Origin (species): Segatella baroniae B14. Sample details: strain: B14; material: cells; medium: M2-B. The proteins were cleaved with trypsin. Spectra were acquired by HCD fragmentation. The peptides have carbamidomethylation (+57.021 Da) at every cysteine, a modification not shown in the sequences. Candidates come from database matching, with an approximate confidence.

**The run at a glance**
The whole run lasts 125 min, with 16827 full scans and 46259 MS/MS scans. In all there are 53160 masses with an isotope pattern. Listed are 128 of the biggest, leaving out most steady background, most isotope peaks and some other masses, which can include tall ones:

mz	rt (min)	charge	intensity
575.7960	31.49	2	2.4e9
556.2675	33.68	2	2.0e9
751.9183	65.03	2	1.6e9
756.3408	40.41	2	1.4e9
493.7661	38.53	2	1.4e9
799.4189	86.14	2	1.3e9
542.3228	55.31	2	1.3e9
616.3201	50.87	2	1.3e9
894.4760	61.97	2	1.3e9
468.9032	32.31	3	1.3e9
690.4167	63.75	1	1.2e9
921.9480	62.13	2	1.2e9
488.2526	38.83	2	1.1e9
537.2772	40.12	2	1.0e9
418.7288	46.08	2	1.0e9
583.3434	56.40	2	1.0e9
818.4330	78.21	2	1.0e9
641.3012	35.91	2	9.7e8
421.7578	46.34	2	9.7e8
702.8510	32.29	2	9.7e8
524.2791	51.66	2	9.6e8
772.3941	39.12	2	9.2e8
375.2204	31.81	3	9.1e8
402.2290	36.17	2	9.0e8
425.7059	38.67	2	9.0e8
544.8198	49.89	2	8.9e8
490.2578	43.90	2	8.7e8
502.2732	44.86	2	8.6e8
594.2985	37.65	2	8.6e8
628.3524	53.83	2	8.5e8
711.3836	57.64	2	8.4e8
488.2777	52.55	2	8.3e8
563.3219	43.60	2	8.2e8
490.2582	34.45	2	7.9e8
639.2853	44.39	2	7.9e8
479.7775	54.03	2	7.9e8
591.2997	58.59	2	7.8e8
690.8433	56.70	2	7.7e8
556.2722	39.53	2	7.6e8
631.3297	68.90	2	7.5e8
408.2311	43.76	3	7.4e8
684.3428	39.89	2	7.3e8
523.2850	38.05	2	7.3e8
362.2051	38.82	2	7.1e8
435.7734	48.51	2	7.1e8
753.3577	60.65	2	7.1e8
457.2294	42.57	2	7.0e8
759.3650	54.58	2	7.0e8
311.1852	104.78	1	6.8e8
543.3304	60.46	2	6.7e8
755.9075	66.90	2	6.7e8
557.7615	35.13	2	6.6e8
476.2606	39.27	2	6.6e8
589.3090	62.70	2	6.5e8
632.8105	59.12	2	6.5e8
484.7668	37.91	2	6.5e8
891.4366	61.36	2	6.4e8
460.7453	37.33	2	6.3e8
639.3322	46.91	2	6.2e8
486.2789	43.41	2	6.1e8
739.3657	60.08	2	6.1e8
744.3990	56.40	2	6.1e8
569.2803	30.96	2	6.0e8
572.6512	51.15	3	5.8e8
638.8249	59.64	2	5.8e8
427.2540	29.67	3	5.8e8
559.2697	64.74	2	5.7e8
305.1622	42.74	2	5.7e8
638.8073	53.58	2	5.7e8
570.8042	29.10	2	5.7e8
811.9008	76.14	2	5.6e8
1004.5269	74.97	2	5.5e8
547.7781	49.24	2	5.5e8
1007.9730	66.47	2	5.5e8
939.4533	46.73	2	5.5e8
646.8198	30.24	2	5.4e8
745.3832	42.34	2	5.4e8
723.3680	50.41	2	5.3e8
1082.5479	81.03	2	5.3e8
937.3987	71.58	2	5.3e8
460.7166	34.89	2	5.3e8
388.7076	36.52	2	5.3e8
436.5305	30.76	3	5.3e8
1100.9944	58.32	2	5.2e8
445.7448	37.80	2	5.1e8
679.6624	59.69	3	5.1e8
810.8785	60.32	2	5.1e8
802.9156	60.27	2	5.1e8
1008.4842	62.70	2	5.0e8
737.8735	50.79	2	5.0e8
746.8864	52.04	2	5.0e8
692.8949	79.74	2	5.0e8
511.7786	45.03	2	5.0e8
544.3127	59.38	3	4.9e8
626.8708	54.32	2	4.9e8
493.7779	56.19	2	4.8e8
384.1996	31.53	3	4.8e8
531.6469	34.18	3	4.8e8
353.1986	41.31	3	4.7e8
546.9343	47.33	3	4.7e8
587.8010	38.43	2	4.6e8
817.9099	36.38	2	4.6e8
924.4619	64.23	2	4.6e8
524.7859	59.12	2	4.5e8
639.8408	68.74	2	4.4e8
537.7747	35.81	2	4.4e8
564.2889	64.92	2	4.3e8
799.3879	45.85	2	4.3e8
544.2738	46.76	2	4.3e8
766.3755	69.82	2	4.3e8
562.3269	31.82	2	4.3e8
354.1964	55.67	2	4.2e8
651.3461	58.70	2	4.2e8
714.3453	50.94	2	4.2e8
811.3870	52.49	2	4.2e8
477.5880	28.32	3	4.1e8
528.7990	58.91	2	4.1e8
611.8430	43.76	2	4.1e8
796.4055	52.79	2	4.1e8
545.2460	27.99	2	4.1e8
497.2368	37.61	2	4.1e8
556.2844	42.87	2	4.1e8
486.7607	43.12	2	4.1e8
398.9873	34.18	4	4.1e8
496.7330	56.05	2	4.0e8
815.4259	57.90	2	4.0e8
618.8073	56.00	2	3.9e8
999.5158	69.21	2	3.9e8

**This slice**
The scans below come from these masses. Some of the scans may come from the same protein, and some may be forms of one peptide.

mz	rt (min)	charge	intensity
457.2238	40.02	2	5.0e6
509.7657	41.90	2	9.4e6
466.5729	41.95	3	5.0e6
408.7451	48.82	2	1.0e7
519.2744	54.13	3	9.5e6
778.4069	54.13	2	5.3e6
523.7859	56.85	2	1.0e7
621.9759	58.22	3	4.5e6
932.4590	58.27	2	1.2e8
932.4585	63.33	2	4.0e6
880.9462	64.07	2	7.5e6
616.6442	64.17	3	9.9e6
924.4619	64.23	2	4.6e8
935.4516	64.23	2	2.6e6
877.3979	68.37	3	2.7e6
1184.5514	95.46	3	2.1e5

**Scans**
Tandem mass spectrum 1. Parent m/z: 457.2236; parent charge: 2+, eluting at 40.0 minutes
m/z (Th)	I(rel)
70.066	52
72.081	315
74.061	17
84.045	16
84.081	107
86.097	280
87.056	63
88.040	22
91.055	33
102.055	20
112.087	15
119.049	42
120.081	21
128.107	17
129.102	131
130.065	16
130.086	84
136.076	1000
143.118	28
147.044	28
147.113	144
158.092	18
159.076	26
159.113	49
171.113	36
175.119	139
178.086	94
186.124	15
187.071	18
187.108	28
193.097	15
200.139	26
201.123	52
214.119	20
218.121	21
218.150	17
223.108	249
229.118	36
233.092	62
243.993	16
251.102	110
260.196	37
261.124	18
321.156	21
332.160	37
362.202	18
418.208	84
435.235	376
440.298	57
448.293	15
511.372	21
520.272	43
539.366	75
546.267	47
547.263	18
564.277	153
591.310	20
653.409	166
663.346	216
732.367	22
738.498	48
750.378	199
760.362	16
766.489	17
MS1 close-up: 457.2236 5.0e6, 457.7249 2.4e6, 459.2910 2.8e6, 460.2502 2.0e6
Annotation:
m/z 70.066: immonium P
m/z 72.081: immonium V
m/z 84.045: immonium E-H2O
m/z 102.055: immonium E
m/z 112.087: immonium R-NH3
m/z 136.076: immonium Y
m/z 158.092: y(1)-NH3
m/z 159.113: int SV-CO
m/z 175.119: y(1)
m/z 187.108: int SV
m/z 201.123: int VE-CO
m/z 223.108: a(2)
m/z 229.118: int VE
m/z 233.092: b(2)-H2O
m/z 251.102: b(2)
m/z 261.124: int PY
m/z 321.156: y(2)-NH3
m/z 332.160: b(3)-H2O
m/z 418.208: y(3)-NH3
m/z 435.235: y(3)
m/z 546.267: y(4)-H2O
m/z 564.277: y(4)
m/z 663.346: y(5)
m/z 732.367: y(6)-H2O
m/z 750.378: y(6)
ID: YSVEPYR
P(correct): 99%
Close rivals: none found
Source protein: DNA-directed RNA polymerase subunit alpha (rpoA, D8E034, Segatella baroniae)

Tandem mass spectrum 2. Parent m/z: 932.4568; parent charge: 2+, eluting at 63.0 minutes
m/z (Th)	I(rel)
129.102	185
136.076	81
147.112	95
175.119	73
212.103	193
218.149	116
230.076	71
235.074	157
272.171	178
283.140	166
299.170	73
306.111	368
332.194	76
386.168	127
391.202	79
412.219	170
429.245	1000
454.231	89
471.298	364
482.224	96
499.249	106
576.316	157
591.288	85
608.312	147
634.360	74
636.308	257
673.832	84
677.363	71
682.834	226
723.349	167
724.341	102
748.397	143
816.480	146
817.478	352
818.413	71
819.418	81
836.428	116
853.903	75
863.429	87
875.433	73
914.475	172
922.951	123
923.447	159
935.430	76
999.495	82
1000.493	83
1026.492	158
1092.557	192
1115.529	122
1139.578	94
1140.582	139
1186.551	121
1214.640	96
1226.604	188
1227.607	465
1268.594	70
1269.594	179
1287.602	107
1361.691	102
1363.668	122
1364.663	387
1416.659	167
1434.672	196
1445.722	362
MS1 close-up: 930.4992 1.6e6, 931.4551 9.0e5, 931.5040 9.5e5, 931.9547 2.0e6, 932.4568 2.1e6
Annotation:
m/z 129.102: y(1)-H2O
m/z 136.076: immonium Y
m/z 147.112: y(1)
m/z 235.074: b(2)
m/z 306.111: b(3)
m/z 923.447: parent-H2O^2+
m/z 1092.557: y(10)
m/z 1445.722: y(14)
ID: SM(ox)ALPAGQPVDLTYAADK
P(correct): 90%
Close rivals: none found
Source protein: Probable periplasmic serine endoprotease DegP-like (htrA, D8DWJ3, Segatella baroniae)
Another precursor seems to contribute: GVDNIHSLYDATFPNAK/2 at m/z 931.46, with y(2) 218.149, y(3) 332.194, b(4) 386.168, y(4) 429.245, b(5) 499.249, y(5) 576.316, b(6) 636.308, y(6) 677.363, y(7) 748.397, b(8) 836.428, y(8) 863.429, y(9) 1026.492, y(10) 1139.578, y(11) 1226.604, y(12) 1363.668

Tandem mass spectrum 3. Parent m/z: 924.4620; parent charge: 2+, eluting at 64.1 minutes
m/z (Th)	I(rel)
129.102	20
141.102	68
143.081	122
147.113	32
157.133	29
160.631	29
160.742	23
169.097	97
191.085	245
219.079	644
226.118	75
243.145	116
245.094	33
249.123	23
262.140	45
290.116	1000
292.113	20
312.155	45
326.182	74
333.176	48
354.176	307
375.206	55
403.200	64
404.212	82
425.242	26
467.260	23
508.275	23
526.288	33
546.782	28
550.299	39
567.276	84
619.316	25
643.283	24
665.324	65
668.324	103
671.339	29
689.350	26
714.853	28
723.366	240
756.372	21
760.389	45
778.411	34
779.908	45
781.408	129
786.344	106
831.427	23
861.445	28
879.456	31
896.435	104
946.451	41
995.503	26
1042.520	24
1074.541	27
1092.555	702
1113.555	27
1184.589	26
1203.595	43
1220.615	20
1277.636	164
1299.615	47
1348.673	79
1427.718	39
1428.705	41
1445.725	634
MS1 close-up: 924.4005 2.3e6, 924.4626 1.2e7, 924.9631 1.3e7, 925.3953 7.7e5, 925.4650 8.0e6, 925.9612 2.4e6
Against scan 2, the neutral mass is about 15.99 Da lighter. Shared peaks include that scan's y(1), y(10) and y(14). Shifted by that mass: scan 2's b(2) to 219.079, b(3) to 290.116.
Annotation:
m/z 129.102: y(1)-H2O
m/z 141.102: int PA-CO
m/z 143.081: int AA
m/z 147.113: y(1)
m/z 169.097: int PA
m/z 191.085: a(2)
m/z 219.079: b(2)
m/z 226.118: int QP
m/z 262.140: y(2)
m/z 290.116: b(3)
m/z 312.155: int PVD
m/z 333.176: y(3)
m/z 354.176: int PAGQ
m/z 375.206: a(4)
m/z 403.200: b(4)
m/z 404.212: y(4)
m/z 425.242: int PVDL
m/z 526.288: int PVDLT
m/z 546.782: y(10)^2+
m/z 550.299: int PAGQPV
m/z 567.276: y(5)
m/z 668.324: y(6)
m/z 689.350: int PVDLTY
m/z 714.853: y(14)-NH3^2+
m/z 723.366: y(14)^2+
m/z 756.372: b(8)
m/z 779.908: y(15)^2+
m/z 781.408: y(7)
m/z 896.435: y(8)
m/z 995.503: y(9)
m/z 1074.541: y(10)-H2O
m/z 1092.555: y(10)
m/z 1203.595: y(11)-NH3
m/z 1220.615: y(11)
m/z 1277.636: y(12)
m/z 1348.673: y(13)
m/z 1427.718: y(14)-H2O
m/z 1428.705: y(14)-NH3
m/z 1445.725: y(14)
ID: SMALPAGQPVDLTYAADK
P(correct): 99%
Close rivals: none found
Source protein: Probable periplasmic serine endoprotease DegP-like (htrA, D8DWJ3, Segatella baroniae)

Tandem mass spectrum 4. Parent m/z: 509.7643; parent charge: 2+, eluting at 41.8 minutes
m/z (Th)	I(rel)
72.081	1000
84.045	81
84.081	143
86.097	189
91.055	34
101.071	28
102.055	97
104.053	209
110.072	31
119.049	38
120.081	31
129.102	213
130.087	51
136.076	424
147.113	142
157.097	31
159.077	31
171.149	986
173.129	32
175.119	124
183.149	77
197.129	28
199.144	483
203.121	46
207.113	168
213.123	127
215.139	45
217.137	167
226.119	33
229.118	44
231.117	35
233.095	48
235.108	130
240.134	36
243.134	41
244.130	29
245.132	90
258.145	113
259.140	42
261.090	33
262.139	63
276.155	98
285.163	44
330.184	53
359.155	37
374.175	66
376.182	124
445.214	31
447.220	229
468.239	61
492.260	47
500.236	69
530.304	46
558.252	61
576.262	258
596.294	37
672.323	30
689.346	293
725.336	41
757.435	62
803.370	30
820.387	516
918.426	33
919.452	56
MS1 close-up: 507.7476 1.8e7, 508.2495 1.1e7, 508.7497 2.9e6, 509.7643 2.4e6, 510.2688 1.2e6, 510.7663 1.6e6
Annotation:
m/z 72.081: immonium V
m/z 84.045: immonium E-H2O
m/z 84.081: immonium K-NH3
m/z 86.097: immonium L/I
m/z 102.055: immonium E
m/z 104.053: immonium M
m/z 129.102: y(1)-H2O
m/z 130.087: y(1)-NH3
m/z 147.113: y(1)
m/z 171.149: a(2)
m/z 199.144: b(2)
m/z 203.121: int VM-CO
m/z 215.139: int LE-CO
m/z 217.137: int ML-CO
m/z 231.117: int VM
m/z 243.134: int LE
m/z 244.130: y(2)-H2O
m/z 245.132: int ML
m/z 262.139: y(2)
m/z 330.184: b(3)
m/z 359.155: y(3)-NH3
m/z 374.175: int MLE
m/z 376.182: y(3)
m/z 445.214: int MLEA
m/z 447.220: y(4)
m/z 558.252: y(5)-H2O
m/z 576.262: y(5)
m/z 672.323: y(6)-NH3
m/z 689.346: y(6)
m/z 820.387: y(7)
m/z 919.452: y(8)
ID: VVMLEANDK
P(correct): 99%
Close rivals: none found
Source protein: DNA-directed RNA polymerase subunit alpha (rpoA, D8E034, Segatella baroniae)

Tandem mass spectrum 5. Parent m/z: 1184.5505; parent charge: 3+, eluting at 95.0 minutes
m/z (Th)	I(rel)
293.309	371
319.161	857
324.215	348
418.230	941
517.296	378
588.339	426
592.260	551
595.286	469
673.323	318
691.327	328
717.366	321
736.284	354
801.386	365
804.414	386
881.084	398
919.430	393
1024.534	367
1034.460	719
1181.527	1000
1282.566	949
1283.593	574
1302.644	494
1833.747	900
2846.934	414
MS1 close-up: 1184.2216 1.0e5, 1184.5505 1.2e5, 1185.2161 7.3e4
Annotation: -
ID: no peptide assigned

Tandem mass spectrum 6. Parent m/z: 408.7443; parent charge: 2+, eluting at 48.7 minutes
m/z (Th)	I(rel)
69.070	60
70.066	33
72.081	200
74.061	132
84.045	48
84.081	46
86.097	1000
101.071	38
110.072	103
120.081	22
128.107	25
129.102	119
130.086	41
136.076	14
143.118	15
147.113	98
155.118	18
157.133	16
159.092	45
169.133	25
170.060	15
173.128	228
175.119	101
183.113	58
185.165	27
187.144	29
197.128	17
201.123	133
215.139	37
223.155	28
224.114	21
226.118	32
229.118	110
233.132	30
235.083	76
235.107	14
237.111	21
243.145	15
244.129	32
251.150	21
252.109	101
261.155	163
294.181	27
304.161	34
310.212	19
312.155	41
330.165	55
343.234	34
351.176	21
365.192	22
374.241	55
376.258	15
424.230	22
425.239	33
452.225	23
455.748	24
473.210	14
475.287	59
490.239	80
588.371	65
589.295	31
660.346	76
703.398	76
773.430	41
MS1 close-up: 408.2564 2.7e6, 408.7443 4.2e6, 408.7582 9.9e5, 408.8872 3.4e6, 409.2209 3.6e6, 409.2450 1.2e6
Annotation:
m/z 74.061: immonium T
m/z 84.081: immonium K-NH3
m/z 86.097: immonium L/I
m/z 129.102: y(1)-H2O
m/z 130.086: y(1)-NH3
m/z 147.113: y(1)
m/z 187.144: int LT-CO
m/z 197.128: int LT-H2O
m/z 201.123: a(2)
m/z 215.139: int LT
m/z 229.118: b(2)
m/z 243.145: y(2)-H2O
m/z 244.129: y(2)-NH3
m/z 261.155: y(2)
m/z 312.155: int DLT-H2O
m/z 330.165: int DLT
m/z 374.241: y(3)
m/z 425.239: b(4)-H2O
m/z 475.287: y(4)
m/z 588.371: y(5)
m/z 703.398: y(6)
ID: IDLTINK
P(correct): 99%
Close rivals: none found
Source protein: DNA-directed RNA polymerase subunit alpha (rpoA, D8E034, Segatella baroniae)
Another precursor seems to contribute: TVNHIAVWER/3 at m/z 408.89, with y(1) 175.119, y(2) 304.161, b(4) 452.225, y(3) 490.239, y(5) 660.346, y(6) 773.430

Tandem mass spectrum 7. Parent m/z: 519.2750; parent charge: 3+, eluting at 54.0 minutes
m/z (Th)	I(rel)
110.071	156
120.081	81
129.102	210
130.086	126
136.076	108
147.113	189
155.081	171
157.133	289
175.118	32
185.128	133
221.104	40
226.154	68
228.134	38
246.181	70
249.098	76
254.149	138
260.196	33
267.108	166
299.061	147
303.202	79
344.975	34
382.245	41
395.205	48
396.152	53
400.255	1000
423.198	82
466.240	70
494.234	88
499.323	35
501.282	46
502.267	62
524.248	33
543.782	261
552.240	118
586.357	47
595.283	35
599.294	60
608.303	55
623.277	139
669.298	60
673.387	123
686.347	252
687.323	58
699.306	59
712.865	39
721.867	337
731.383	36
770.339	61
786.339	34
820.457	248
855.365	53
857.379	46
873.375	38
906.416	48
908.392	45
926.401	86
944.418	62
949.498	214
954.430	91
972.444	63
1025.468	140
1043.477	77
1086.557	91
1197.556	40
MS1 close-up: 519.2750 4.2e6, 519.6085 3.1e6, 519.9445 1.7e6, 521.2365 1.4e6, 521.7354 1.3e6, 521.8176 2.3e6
Annotation:
m/z 110.071: immonium H
m/z 120.081: immonium F
m/z 129.102: y(1)-H2O
m/z 130.086: y(1)-NH3
m/z 147.113: y(1)
m/z 155.081: int PG
m/z 157.133: a(2)
m/z 185.128: b(2)
m/z 228.134: int AGV
m/z 246.181: y(2)
m/z 249.098: int EH-H2O
m/z 254.149: int VPG
m/z 267.108: int EH
m/z 303.202: y(3)
m/z 382.245: y(4)-H2O
m/z 396.152: int EHE
m/z 400.255: y(4)
m/z 423.198: int GVEH
m/z 499.323: y(5)
m/z 543.782: y(10)^2+
m/z 586.357: y(6)
m/z 599.294: y(11)-H2O^2+
m/z 608.303: y(11)^2+
m/z 673.387: y(7)
m/z 686.347: y(13)^2+
m/z 712.865: y(14)-H2O^2+
m/z 721.867: y(14)^2+
m/z 820.457: y(8)
m/z 949.498: y(9)
m/z 1086.557: y(10)
ID: IAGVEHEFSSVPGVK
P(correct): 99%
Close rivals: none found
Source protein: DNA-directed RNA polymerase subunit alpha (rpoA, D8E034, Segatella baroniae)

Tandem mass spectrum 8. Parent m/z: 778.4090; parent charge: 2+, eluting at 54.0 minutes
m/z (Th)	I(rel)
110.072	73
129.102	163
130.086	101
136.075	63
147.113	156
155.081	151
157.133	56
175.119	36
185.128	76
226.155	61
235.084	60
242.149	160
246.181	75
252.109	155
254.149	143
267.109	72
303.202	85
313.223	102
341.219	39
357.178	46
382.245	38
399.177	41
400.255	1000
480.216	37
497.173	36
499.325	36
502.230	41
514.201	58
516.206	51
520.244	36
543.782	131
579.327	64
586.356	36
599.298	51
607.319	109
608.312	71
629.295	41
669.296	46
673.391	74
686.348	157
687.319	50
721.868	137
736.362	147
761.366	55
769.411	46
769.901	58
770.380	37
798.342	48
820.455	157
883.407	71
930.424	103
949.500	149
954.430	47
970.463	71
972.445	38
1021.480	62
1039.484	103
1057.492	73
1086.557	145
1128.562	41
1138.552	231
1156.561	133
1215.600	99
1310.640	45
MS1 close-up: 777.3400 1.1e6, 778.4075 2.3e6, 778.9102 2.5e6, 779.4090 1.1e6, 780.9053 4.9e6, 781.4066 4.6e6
Same neutral mass as scan 7, in a different charge state and at about the same time. Shared peaks include that scan's y(6), y(7), y(8), y(9), y(10), y(10)^2+, y(13)^2+ and y(14)^2+.
Annotation:
m/z 110.072: immonium H
m/z 129.102: y(1)-H2O
m/z 130.086: y(1)-NH3
m/z 147.113: y(1)
m/z 155.081: int PG
m/z 157.133: a(2)
m/z 185.128: b(2)
m/z 242.149: b(3)
m/z 246.181: y(2)
m/z 254.149: int VPG
m/z 267.109: int EH
m/z 303.202: y(3)
m/z 313.223: a(4)
m/z 341.219: b(4)
m/z 357.178: int AGVE
m/z 382.245: y(4)-H2O
m/z 400.255: y(4)
m/z 499.325: y(5)
m/z 520.244: b(10)-H2O^2+
m/z 543.782: y(10)^2+
m/z 579.327: a(6)
m/z 586.356: y(6)
m/z 599.298: y(11)-H2O^2+
m/z 607.319: b(6)
m/z 673.391: y(7)
m/z 686.348: y(13)^2+
m/z 721.868: y(14)^2+
m/z 736.362: b(7)
m/z 769.411: parent-H2O^2+
m/z 769.901: parent-NH3^2+
m/z 820.455: y(8)
m/z 949.500: y(9)
m/z 970.463: b(9)
m/z 1039.484: b(10)-H2O
m/z 1057.492: b(10)
m/z 1086.557: y(10)
m/z 1128.562: a(11)
m/z 1138.552: b(11)-H2O
m/z 1156.561: b(11)
m/z 1215.600: y(11)
m/z 1310.640: b(13)
ID: IAGVEHEFSSVPGVK
P(correct): 99%
Close rivals: none found
Source protein: DNA-directed RNA polymerase subunit alpha (rpoA, D8E034, Segatella baroniae)

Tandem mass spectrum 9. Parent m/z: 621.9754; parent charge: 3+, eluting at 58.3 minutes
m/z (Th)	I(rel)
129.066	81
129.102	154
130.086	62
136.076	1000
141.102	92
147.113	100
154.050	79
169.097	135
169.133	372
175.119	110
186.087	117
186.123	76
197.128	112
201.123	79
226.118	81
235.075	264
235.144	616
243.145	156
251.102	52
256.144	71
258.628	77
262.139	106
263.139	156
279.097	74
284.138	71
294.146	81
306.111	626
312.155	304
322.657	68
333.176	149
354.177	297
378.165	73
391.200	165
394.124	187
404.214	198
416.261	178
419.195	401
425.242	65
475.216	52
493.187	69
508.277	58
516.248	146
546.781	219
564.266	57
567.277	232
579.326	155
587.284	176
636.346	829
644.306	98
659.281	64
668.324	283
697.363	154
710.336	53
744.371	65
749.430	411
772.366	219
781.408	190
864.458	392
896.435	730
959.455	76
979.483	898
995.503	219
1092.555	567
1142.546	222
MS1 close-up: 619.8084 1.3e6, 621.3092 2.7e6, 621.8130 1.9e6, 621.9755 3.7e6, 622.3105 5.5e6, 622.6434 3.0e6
Same neutral mass as scan 2, in a different charge state, but 5 min earlier. The peaks in common include scan 2's b(2), b(3), y(1) and y(10).
Annotation:
m/z 129.066: int AG
m/z 129.102: y(1)-H2O
m/z 130.086: y(1)-NH3
m/z 136.076: immonium Y
m/z 141.102: int PA-CO
m/z 147.113: y(1)
m/z 169.097: int PA
m/z 169.133: int PV-CO
m/z 186.087: int GQ
m/z 197.128: int PV
m/z 226.118: int QP
m/z 235.075: b(2)
m/z 262.139: y(2)
m/z 284.138: y(5)^2+
m/z 306.111: b(3)
m/z 312.155: int PVD
m/z 333.176: y(3)
m/z 354.177: int PAGQ
m/z 391.200: a(4)
m/z 404.214: y(4)
m/z 419.195: b(4)
m/z 425.242: int PVDL
m/z 516.248: b(5)
m/z 546.781: y(10)^2+
m/z 567.277: y(5)
m/z 587.284: b(6)
m/z 644.306: b(7)
m/z 668.324: y(6)
m/z 744.371: a(8)
m/z 772.366: b(8)
m/z 781.408: y(7)
m/z 896.435: y(8)
m/z 995.503: y(9)
m/z 1092.555: y(10)
ID: SM(ox)ALPAGQPVDLTYAADK
P(correct): 99%
Close rivals: none found
Source protein: Probable periplasmic serine endoprotease DegP-like (htrA, D8DWJ3, Segatella baroniae)
Another precursor seems to contribute: VYDDLGYGALR/2 at m/z 621.31, with y(1) 175.119, b(2) 263.139, b(3) 378.165, y(4) 416.261, y(5) 579.326, y(6) 636.346, y(7) 749.430, y(8) 864.458, y(9) 979.483, y(10) 1142.546

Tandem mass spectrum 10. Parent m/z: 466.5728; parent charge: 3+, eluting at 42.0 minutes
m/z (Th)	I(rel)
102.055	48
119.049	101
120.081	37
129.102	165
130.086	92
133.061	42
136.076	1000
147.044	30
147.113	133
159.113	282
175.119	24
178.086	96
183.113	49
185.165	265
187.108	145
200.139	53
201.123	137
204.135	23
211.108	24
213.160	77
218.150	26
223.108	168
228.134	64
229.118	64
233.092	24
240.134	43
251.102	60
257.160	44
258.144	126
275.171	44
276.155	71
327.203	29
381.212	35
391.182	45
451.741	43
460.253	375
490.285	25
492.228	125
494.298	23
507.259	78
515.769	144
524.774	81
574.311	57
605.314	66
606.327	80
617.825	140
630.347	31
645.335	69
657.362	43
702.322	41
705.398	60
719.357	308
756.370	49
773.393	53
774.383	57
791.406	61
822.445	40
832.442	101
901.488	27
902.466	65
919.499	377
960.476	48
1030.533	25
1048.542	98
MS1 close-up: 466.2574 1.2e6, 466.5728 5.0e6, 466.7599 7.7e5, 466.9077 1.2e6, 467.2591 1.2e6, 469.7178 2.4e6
Relative to scan 1, the neutral mass is about 484.26 Da heavier. Shared peaks include that scan's b(2). Moved by the same mass: scan 1's y(3) to 919.499 (y(7) here), y(4) to 1048.542 (y(8) here).
Annotation:
m/z 102.055: immonium E
m/z 129.102: y(1)-H2O
m/z 130.086: y(1)-NH3
m/z 136.076: immonium Y
m/z 147.113: y(1)
m/z 159.113: int SV-CO
m/z 187.108: int SV
m/z 201.123: int VE-CO
m/z 211.108: int VE-H2O
m/z 223.108: a(2)
m/z 229.118: int VE
m/z 233.092: b(2)-H2O
m/z 251.102: b(2)
m/z 257.160: y(2)-H2O
m/z 258.144: y(2)-NH3
m/z 275.171: y(2)
m/z 451.741: y(7)-NH3^2+
m/z 460.253: y(7)^2+
m/z 515.769: y(8)-H2O^2+
m/z 524.774: y(8)^2+
m/z 574.311: y(9)^2+
m/z 617.825: y(10)^2+
m/z 645.335: int PYRVE
m/z 773.393: int PYRVEQ
m/z 822.445: y(6)
m/z 901.488: y(7)-H2O
m/z 902.466: y(7)-NH3
m/z 919.499: y(7)
m/z 1030.533: y(8)-H2O
m/z 1048.542: y(8)
ID: YSVEPYRVEQK
P(correct): 99%
Close rivals: none found
Source protein: DNA-directed RNA polymerase subunit alpha (rpoA, D8E034, Segatella baroniae)
Another precursor seems to contribute: VLNITDEK/2 at m/z 466.26, with b(2) 213.160, y(2) 276.155, b(3) 327.203, y(3) 391.182, y(4) 492.228, y(5) 605.314, y(6) 719.357, y(7) 832.442

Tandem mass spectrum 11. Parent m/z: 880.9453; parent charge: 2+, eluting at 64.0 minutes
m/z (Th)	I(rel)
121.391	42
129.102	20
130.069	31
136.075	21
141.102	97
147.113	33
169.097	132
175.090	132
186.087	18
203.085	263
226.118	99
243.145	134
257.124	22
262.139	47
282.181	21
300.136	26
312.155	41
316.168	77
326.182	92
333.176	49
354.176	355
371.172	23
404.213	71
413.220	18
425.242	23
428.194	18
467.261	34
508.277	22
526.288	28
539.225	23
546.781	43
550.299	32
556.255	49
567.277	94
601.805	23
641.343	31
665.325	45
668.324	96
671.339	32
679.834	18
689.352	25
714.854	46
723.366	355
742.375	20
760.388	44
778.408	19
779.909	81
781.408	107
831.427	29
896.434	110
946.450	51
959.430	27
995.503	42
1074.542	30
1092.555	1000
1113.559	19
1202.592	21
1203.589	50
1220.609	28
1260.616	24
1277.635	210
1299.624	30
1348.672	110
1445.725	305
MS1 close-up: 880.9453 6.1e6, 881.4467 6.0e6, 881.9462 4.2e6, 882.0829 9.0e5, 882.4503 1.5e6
Compared with scan 3, this peptide measures about 87.03 Da lighter. Shared peaks include scan 3's y(10), y(10)^2+, y(11), y(12), y(13), y(14), y(14)^2+ and y(15)^2+. Moved by the same mass: scan 3's b(3) to 203.085 (b(2) here), b(4) to 316.168 (b(3) here).
Annotation:
m/z 129.102: y(1)-H2O
m/z 136.075: immonium Y
m/z 141.102: int PA-CO
m/z 147.113: y(1)
m/z 169.097: int PA
m/z 175.090: a(2)
m/z 186.087: int GQ
m/z 203.085: b(2)
m/z 226.118: int QP
m/z 257.124: int AGQ
m/z 262.139: y(2)
m/z 282.181: int ALP
m/z 312.155: int PVD
m/z 316.168: b(3)
m/z 333.176: y(3)
m/z 354.176: int PAGQ
m/z 404.213: y(4)
m/z 413.220: b(4)
m/z 425.242: int PVDL
m/z 526.288: int PVDLT
m/z 546.781: y(10)^2+
m/z 550.299: int PAGQPV
m/z 567.277: y(5)
m/z 601.805: y(11)-H2O^2+
m/z 668.324: y(6)
m/z 689.352: int PVDLTY
m/z 714.854: y(14)-NH3^2+
m/z 723.366: y(14)^2+
m/z 779.909: y(15)^2+
m/z 781.408: y(7)
m/z 896.434: y(8)
m/z 995.503: y(9)
m/z 1074.542: y(10)-H2O
m/z 1092.555: y(10)
m/z 1203.589: y(11)-NH3
m/z 1220.609: y(11)
m/z 1260.616: y(12)-NH3
m/z 1277.635: y(12)
m/z 1348.672: y(13)
m/z 1445.725: y(14)
ID: MALPAGQPVDLTYAADK
P(correct): 99%
Close rivals: none found
Source protein: Probable periplasmic serine endoprotease DegP-like (htrA, D8DWJ3, Segatella baroniae)

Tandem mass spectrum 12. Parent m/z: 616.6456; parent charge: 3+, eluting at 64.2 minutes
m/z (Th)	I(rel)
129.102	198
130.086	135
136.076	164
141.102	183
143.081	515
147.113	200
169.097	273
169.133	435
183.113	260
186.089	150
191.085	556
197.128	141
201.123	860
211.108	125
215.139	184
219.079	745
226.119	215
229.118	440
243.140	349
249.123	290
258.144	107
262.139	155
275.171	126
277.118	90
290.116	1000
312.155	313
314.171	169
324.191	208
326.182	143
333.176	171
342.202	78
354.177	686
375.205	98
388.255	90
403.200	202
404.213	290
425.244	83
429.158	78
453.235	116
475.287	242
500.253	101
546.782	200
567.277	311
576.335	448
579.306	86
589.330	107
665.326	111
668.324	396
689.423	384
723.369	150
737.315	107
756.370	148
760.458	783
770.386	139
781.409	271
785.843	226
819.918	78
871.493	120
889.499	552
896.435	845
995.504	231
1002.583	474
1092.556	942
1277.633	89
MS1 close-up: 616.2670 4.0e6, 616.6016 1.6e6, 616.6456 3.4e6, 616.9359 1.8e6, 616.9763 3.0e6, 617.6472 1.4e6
Same neutral mass as scan 3, in a different charge state and at about the same time. The peaks in common include that scan's y(6), y(7), y(8), y(9), y(10), y(10)^2+, y(12) and y(14)^2+.
Annotation:
m/z 129.102: y(1)-H2O
m/z 130.086: y(1)-NH3
m/z 136.076: immonium Y
m/z 141.102: int PA-CO
m/z 143.081: int AA
m/z 147.113: y(1)
m/z 169.097: int PA
m/z 169.133: int PV-CO
m/z 186.089: int GQ
m/z 191.085: a(2)
m/z 197.128: int PV
m/z 215.139: int LT
m/z 219.079: b(2)
m/z 226.119: int QP
m/z 262.139: y(2)
m/z 290.116: b(3)
m/z 312.155: int PVD
m/z 333.176: y(3)
m/z 354.177: int PAGQ
m/z 375.205: a(4)
m/z 403.200: b(4)
m/z 404.213: y(4)
m/z 500.253: b(5)
m/z 546.782: y(10)^2+
m/z 567.277: y(5)
m/z 668.324: y(6)
m/z 723.369: y(14)^2+
m/z 756.370: b(8)
m/z 781.409: y(7)
m/z 896.435: y(8)
m/z 995.504: y(9)
m/z 1092.556: y(10)
m/z 1277.633: y(12)
ID: SMALPAGQPVDLTYAADK
P(correct): 99%
Close rivals: none found
Source protein: Probable periplasmic serine endoprotease DegP-like (htrA, D8DWJ3, Segatella baroniae)
Another precursor seems to contribute: EVLEALTSLQK/2 at m/z 615.85, with b(2) 229.118, y(2) 275.171, b(3) 342.202, y(3) 388.255, y(4) 475.287, y(5) 576.335, y(6) 689.423, y(7) 760.458, y(8) 889.499, y(9) 1002.583

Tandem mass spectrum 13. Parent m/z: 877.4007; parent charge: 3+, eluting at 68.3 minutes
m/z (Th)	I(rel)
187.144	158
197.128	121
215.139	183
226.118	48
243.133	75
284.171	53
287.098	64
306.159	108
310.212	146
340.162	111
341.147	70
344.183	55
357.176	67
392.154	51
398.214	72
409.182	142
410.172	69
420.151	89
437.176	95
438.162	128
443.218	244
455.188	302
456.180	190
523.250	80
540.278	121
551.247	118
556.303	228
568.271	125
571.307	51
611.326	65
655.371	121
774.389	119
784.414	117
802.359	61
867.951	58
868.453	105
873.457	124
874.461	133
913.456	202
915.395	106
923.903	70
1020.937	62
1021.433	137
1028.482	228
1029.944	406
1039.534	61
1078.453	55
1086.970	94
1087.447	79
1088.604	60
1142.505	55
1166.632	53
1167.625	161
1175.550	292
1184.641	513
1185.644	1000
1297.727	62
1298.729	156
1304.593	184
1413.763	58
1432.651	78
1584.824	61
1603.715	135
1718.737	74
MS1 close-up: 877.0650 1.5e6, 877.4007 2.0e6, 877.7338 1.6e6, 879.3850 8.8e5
Annotation:
m/z 187.144: a(2)
m/z 197.128: b(2)-H2O
m/z 215.139: b(2)
m/z 243.133: int LE
m/z 287.098: int DGN
m/z 306.159: y(2)
m/z 310.212: b(3)-H2O
m/z 341.147: int ENP
m/z 344.183: int TLE
m/z 357.176: int LEN
m/z 443.218: y(3)
m/z 455.188: int NPDQ
m/z 556.303: y(4)
m/z 571.307: b(5)
m/z 655.371: y(5)
m/z 784.414: y(6)
m/z 802.359: y(13)^2+
m/z 913.456: y(7)
m/z 915.395: y(15)-NH3^2+
m/z 923.903: y(15)^2+
m/z 1020.937: y(17)-H2O^2+
m/z 1021.433: y(17)-NH3^2+
m/z 1028.482: y(8)
m/z 1029.944: y(17)^2+
m/z 1078.453: y(18)-NH3^2+
m/z 1086.970: y(18)^2+
m/z 1175.550: y(9)
m/z 1304.593: y(10)
m/z 1432.651: y(11)
m/z 1603.715: y(13)
m/z 1718.737: y(14)
ID: ITLENPDQDGNQEFDEEVLHMR with an M+1 precursor
P(correct): 99%
Close rivals: none found
Source protein: DNA-directed RNA polymerase subunit alpha (rpoA, D8E034, Segatella baroniae)

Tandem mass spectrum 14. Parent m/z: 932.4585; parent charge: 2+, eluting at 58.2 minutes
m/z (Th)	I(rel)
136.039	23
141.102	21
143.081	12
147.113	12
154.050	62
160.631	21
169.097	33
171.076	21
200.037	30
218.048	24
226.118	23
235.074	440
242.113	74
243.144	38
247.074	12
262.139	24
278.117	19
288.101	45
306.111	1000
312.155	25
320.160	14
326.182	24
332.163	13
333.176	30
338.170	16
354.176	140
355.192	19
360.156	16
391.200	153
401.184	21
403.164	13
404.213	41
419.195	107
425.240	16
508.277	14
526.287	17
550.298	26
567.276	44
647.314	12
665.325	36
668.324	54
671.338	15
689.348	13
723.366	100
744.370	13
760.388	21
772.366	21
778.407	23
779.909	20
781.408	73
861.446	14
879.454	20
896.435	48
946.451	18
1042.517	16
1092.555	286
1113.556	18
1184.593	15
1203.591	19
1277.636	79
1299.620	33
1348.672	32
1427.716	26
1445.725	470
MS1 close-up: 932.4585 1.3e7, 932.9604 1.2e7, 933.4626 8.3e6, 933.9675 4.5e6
Same neutral mass as scan 9, at another charge and at about the same time. The peaks in common include that scan's y(2), y(3), y(4), y(5), y(6), y(7), y(8) and y(10).
Annotation:
m/z 141.102: int PA-CO
m/z 143.081: int AA
m/z 147.113: y(1)
m/z 169.097: int PA
m/z 171.076: b(2)-CH4SO
m/z 226.118: int QP
m/z 235.074: b(2)
m/z 242.113: b(3)-CH4SO
m/z 262.139: y(2)
m/z 278.117: a(3)
m/z 288.101: b(3)-H2O
m/z 306.111: b(3)
m/z 312.155: int PVD
m/z 332.163: int M(ox)AL
m/z 333.176: y(3)
m/z 354.176: int PAGQ
m/z 391.200: a(4)
m/z 401.184: b(4)-H2O
m/z 404.213: y(4)
m/z 419.195: b(4)
m/z 425.240: int PVDL
m/z 526.287: int PVDLT
m/z 550.298: int PAGQPV
m/z 567.276: y(5)
m/z 668.324: y(6)
m/z 689.348: int PVDLTY
m/z 723.366: y(14)^2+
m/z 744.370: a(8)
m/z 772.366: b(8)
m/z 779.909: y(15)^2+
m/z 781.408: y(7)
m/z 896.435: y(8)
m/z 1092.555: y(10)
m/z 1203.591: y(11)-NH3
m/z 1277.636: y(12)
m/z 1348.672: y(13)
m/z 1427.716: y(14)-H2O
m/z 1445.725: y(14)
ID: SM(ox)ALPAGQPVDLTYAADK
P(correct): 99%
Close rivals: none found
Source protein: Probable periplasmic serine endoprotease DegP-like (htrA, D8DWJ3, Segatella baroniae)

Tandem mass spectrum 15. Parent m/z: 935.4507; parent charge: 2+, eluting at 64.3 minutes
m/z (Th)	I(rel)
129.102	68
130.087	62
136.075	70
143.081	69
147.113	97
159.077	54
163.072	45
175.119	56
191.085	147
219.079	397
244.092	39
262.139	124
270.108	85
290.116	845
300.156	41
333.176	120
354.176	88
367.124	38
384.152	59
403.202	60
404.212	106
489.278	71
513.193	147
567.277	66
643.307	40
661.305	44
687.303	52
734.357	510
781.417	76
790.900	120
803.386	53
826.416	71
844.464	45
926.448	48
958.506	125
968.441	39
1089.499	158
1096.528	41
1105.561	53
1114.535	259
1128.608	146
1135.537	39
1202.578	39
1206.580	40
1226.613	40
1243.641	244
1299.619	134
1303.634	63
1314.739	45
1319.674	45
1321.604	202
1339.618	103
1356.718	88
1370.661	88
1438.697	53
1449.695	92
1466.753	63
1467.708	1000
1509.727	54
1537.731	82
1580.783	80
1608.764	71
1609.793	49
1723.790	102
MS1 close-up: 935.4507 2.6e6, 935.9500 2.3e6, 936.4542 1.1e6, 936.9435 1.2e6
Relative to scan 12, the neutral mass is about 21.97 Da heavier. Shared peaks include scan 12's b(2), b(3), b(4), y(1), y(2), y(3), y(4) and y(5). Shifted by that mass, divided by the ion's charge: that scan's y(10) to 1114.535, y(12) to 1299.619, y(14)^2+ to 734.357.
Annotation:
m/z 129.102: y(1)-H2O
m/z 130.087: y(1)-NH3
m/z 136.075: immonium Y
m/z 143.081: int AA
m/z 147.113: y(1)
m/z 191.085: a(2)
m/z 219.079: b(2)
m/z 262.139: y(2)
m/z 290.116: b(3)
m/z 333.176: y(3)
m/z 354.176: int PAGQ
m/z 403.202: b(4)
m/z 404.212: y(4)
m/z 567.277: y(5)
m/z 734.357: y(14)^2+
m/z 790.900: y(15)^2+
m/z 826.416: y(16)^2+
m/z 926.448: parent-H2O^2+
m/z 1089.499: b(11)
m/z 1096.528: y(10)-H2O
m/z 1114.535: y(10)
m/z 1202.578: b(12)
m/z 1299.619: y(12)
m/z 1303.634: b(13)
m/z 1370.661: y(13)
m/z 1467.708: y(14)
m/z 1509.727: a(15)
m/z 1537.731: b(15)
m/z 1580.783: y(15)
m/z 1608.764: b(16)
m/z 1723.790: b(17)
ID: SMALPAGQPVDLTYAADK with a sodium ion in place of a proton (+21.982 Da) (unlocalised)
P(correct): 90%
Close rivals: none found
Source protein: Probable periplasmic serine endoprotease DegP-like (htrA, D8DWJ3, Segatella baroniae)

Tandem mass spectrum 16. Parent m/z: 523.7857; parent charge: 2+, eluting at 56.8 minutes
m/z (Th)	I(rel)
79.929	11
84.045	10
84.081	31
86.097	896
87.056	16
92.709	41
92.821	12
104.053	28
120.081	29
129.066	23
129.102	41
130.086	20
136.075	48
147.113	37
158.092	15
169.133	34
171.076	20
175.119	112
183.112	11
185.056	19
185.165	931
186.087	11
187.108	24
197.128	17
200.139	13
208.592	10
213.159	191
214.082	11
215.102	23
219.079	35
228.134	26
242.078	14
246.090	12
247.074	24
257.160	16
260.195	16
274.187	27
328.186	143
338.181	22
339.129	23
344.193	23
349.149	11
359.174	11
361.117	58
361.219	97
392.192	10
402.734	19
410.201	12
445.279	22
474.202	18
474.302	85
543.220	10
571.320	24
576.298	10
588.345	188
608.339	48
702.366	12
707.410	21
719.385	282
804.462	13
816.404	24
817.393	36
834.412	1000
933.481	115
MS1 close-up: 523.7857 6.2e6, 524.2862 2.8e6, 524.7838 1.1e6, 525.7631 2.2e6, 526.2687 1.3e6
Annotation:
m/z 86.097: immonium L/I
m/z 87.056: immonium N
m/z 104.053: immonium M
m/z 158.092: y(1)-NH3
m/z 175.119: y(1)
m/z 185.165: a(2)
m/z 187.108: int SV
m/z 200.139: int NL-CO
m/z 213.159: b(2)
m/z 215.102: int VD
m/z 219.079: int DM-CO
m/z 228.134: int NL
m/z 246.090: int MN
m/z 247.074: int DM
m/z 257.160: y(2)-NH3
m/z 274.187: y(2)
m/z 328.186: b(3)
m/z 344.193: y(3)-NH3
m/z 359.174: int MNL
m/z 361.117: int DMN
m/z 361.219: y(3)
m/z 474.202: int DMNL
m/z 474.302: y(4)
m/z 571.320: y(5)-NH3
m/z 588.345: y(5)
m/z 719.385: y(6)
m/z 816.404: y(7)-H2O
m/z 817.393: y(7)-NH3
m/z 834.412: y(7)
m/z 933.481: y(8)
ID: LVDMNLSVR
P(correct): 99%
Close rivals: none found
Source protein: DNA-directed RNA polymerase subunit alpha (rpoA, D8E034, Segatella baroniae)

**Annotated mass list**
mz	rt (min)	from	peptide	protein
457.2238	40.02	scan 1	YSVEPYR	rpoA
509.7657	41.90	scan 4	VVMLEANDK	rpoA
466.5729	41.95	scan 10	YSVEPYRVEQK	rpoA
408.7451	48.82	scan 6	IDLTINK	rpoA
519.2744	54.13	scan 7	IAGVEHEFSSVPGVK	rpoA
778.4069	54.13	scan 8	IAGVEHEFSSVPGVK	rpoA
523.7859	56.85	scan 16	LVDMNLSVR	rpoA
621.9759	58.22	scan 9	SM(ox)ALPAGQPVDLTYAADK	htrA
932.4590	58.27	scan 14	SM(ox)ALPAGQPVDLTYAADK	htrA
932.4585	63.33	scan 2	SM(ox)ALPAGQPVDLTYAADK	htrA
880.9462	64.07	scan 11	MALPAGQPVDLTYAADK	htrA
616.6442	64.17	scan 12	SMALPAGQPVDLTYAADK	htrA
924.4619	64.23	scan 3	SMALPAGQPVDLTYAADK	htrA
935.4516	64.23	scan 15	SMALPAGQPVDLTYAADK, carrying a sodium ion in place of a proton (+21.982 Da) at an undetermined site	htrA
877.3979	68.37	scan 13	ITLENPDQDGNQEFDEEVLHMR with an M+1 precursor	rpoA
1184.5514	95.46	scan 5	no label	-

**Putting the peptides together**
- Scans 1, 4, 6, 7, 8, 10, 13 and 16: 7 peptides of DNA-directed RNA polymerase subunit alpha (rpoA, D8E034, Segatella baroniae). These scans cover residues 12-20, 59-73, 142-148, 182-192, 233-254 and 261-269 of its 330 residues.
- Scans 2, 3, 9, 11, 12, 14 and 15: 2 peptides of Probable periplasmic serine endoprotease DegP-like (htrA, D8DWJ3, Segatella baroniae). These scans cover residues 33-50 of its 492 residues.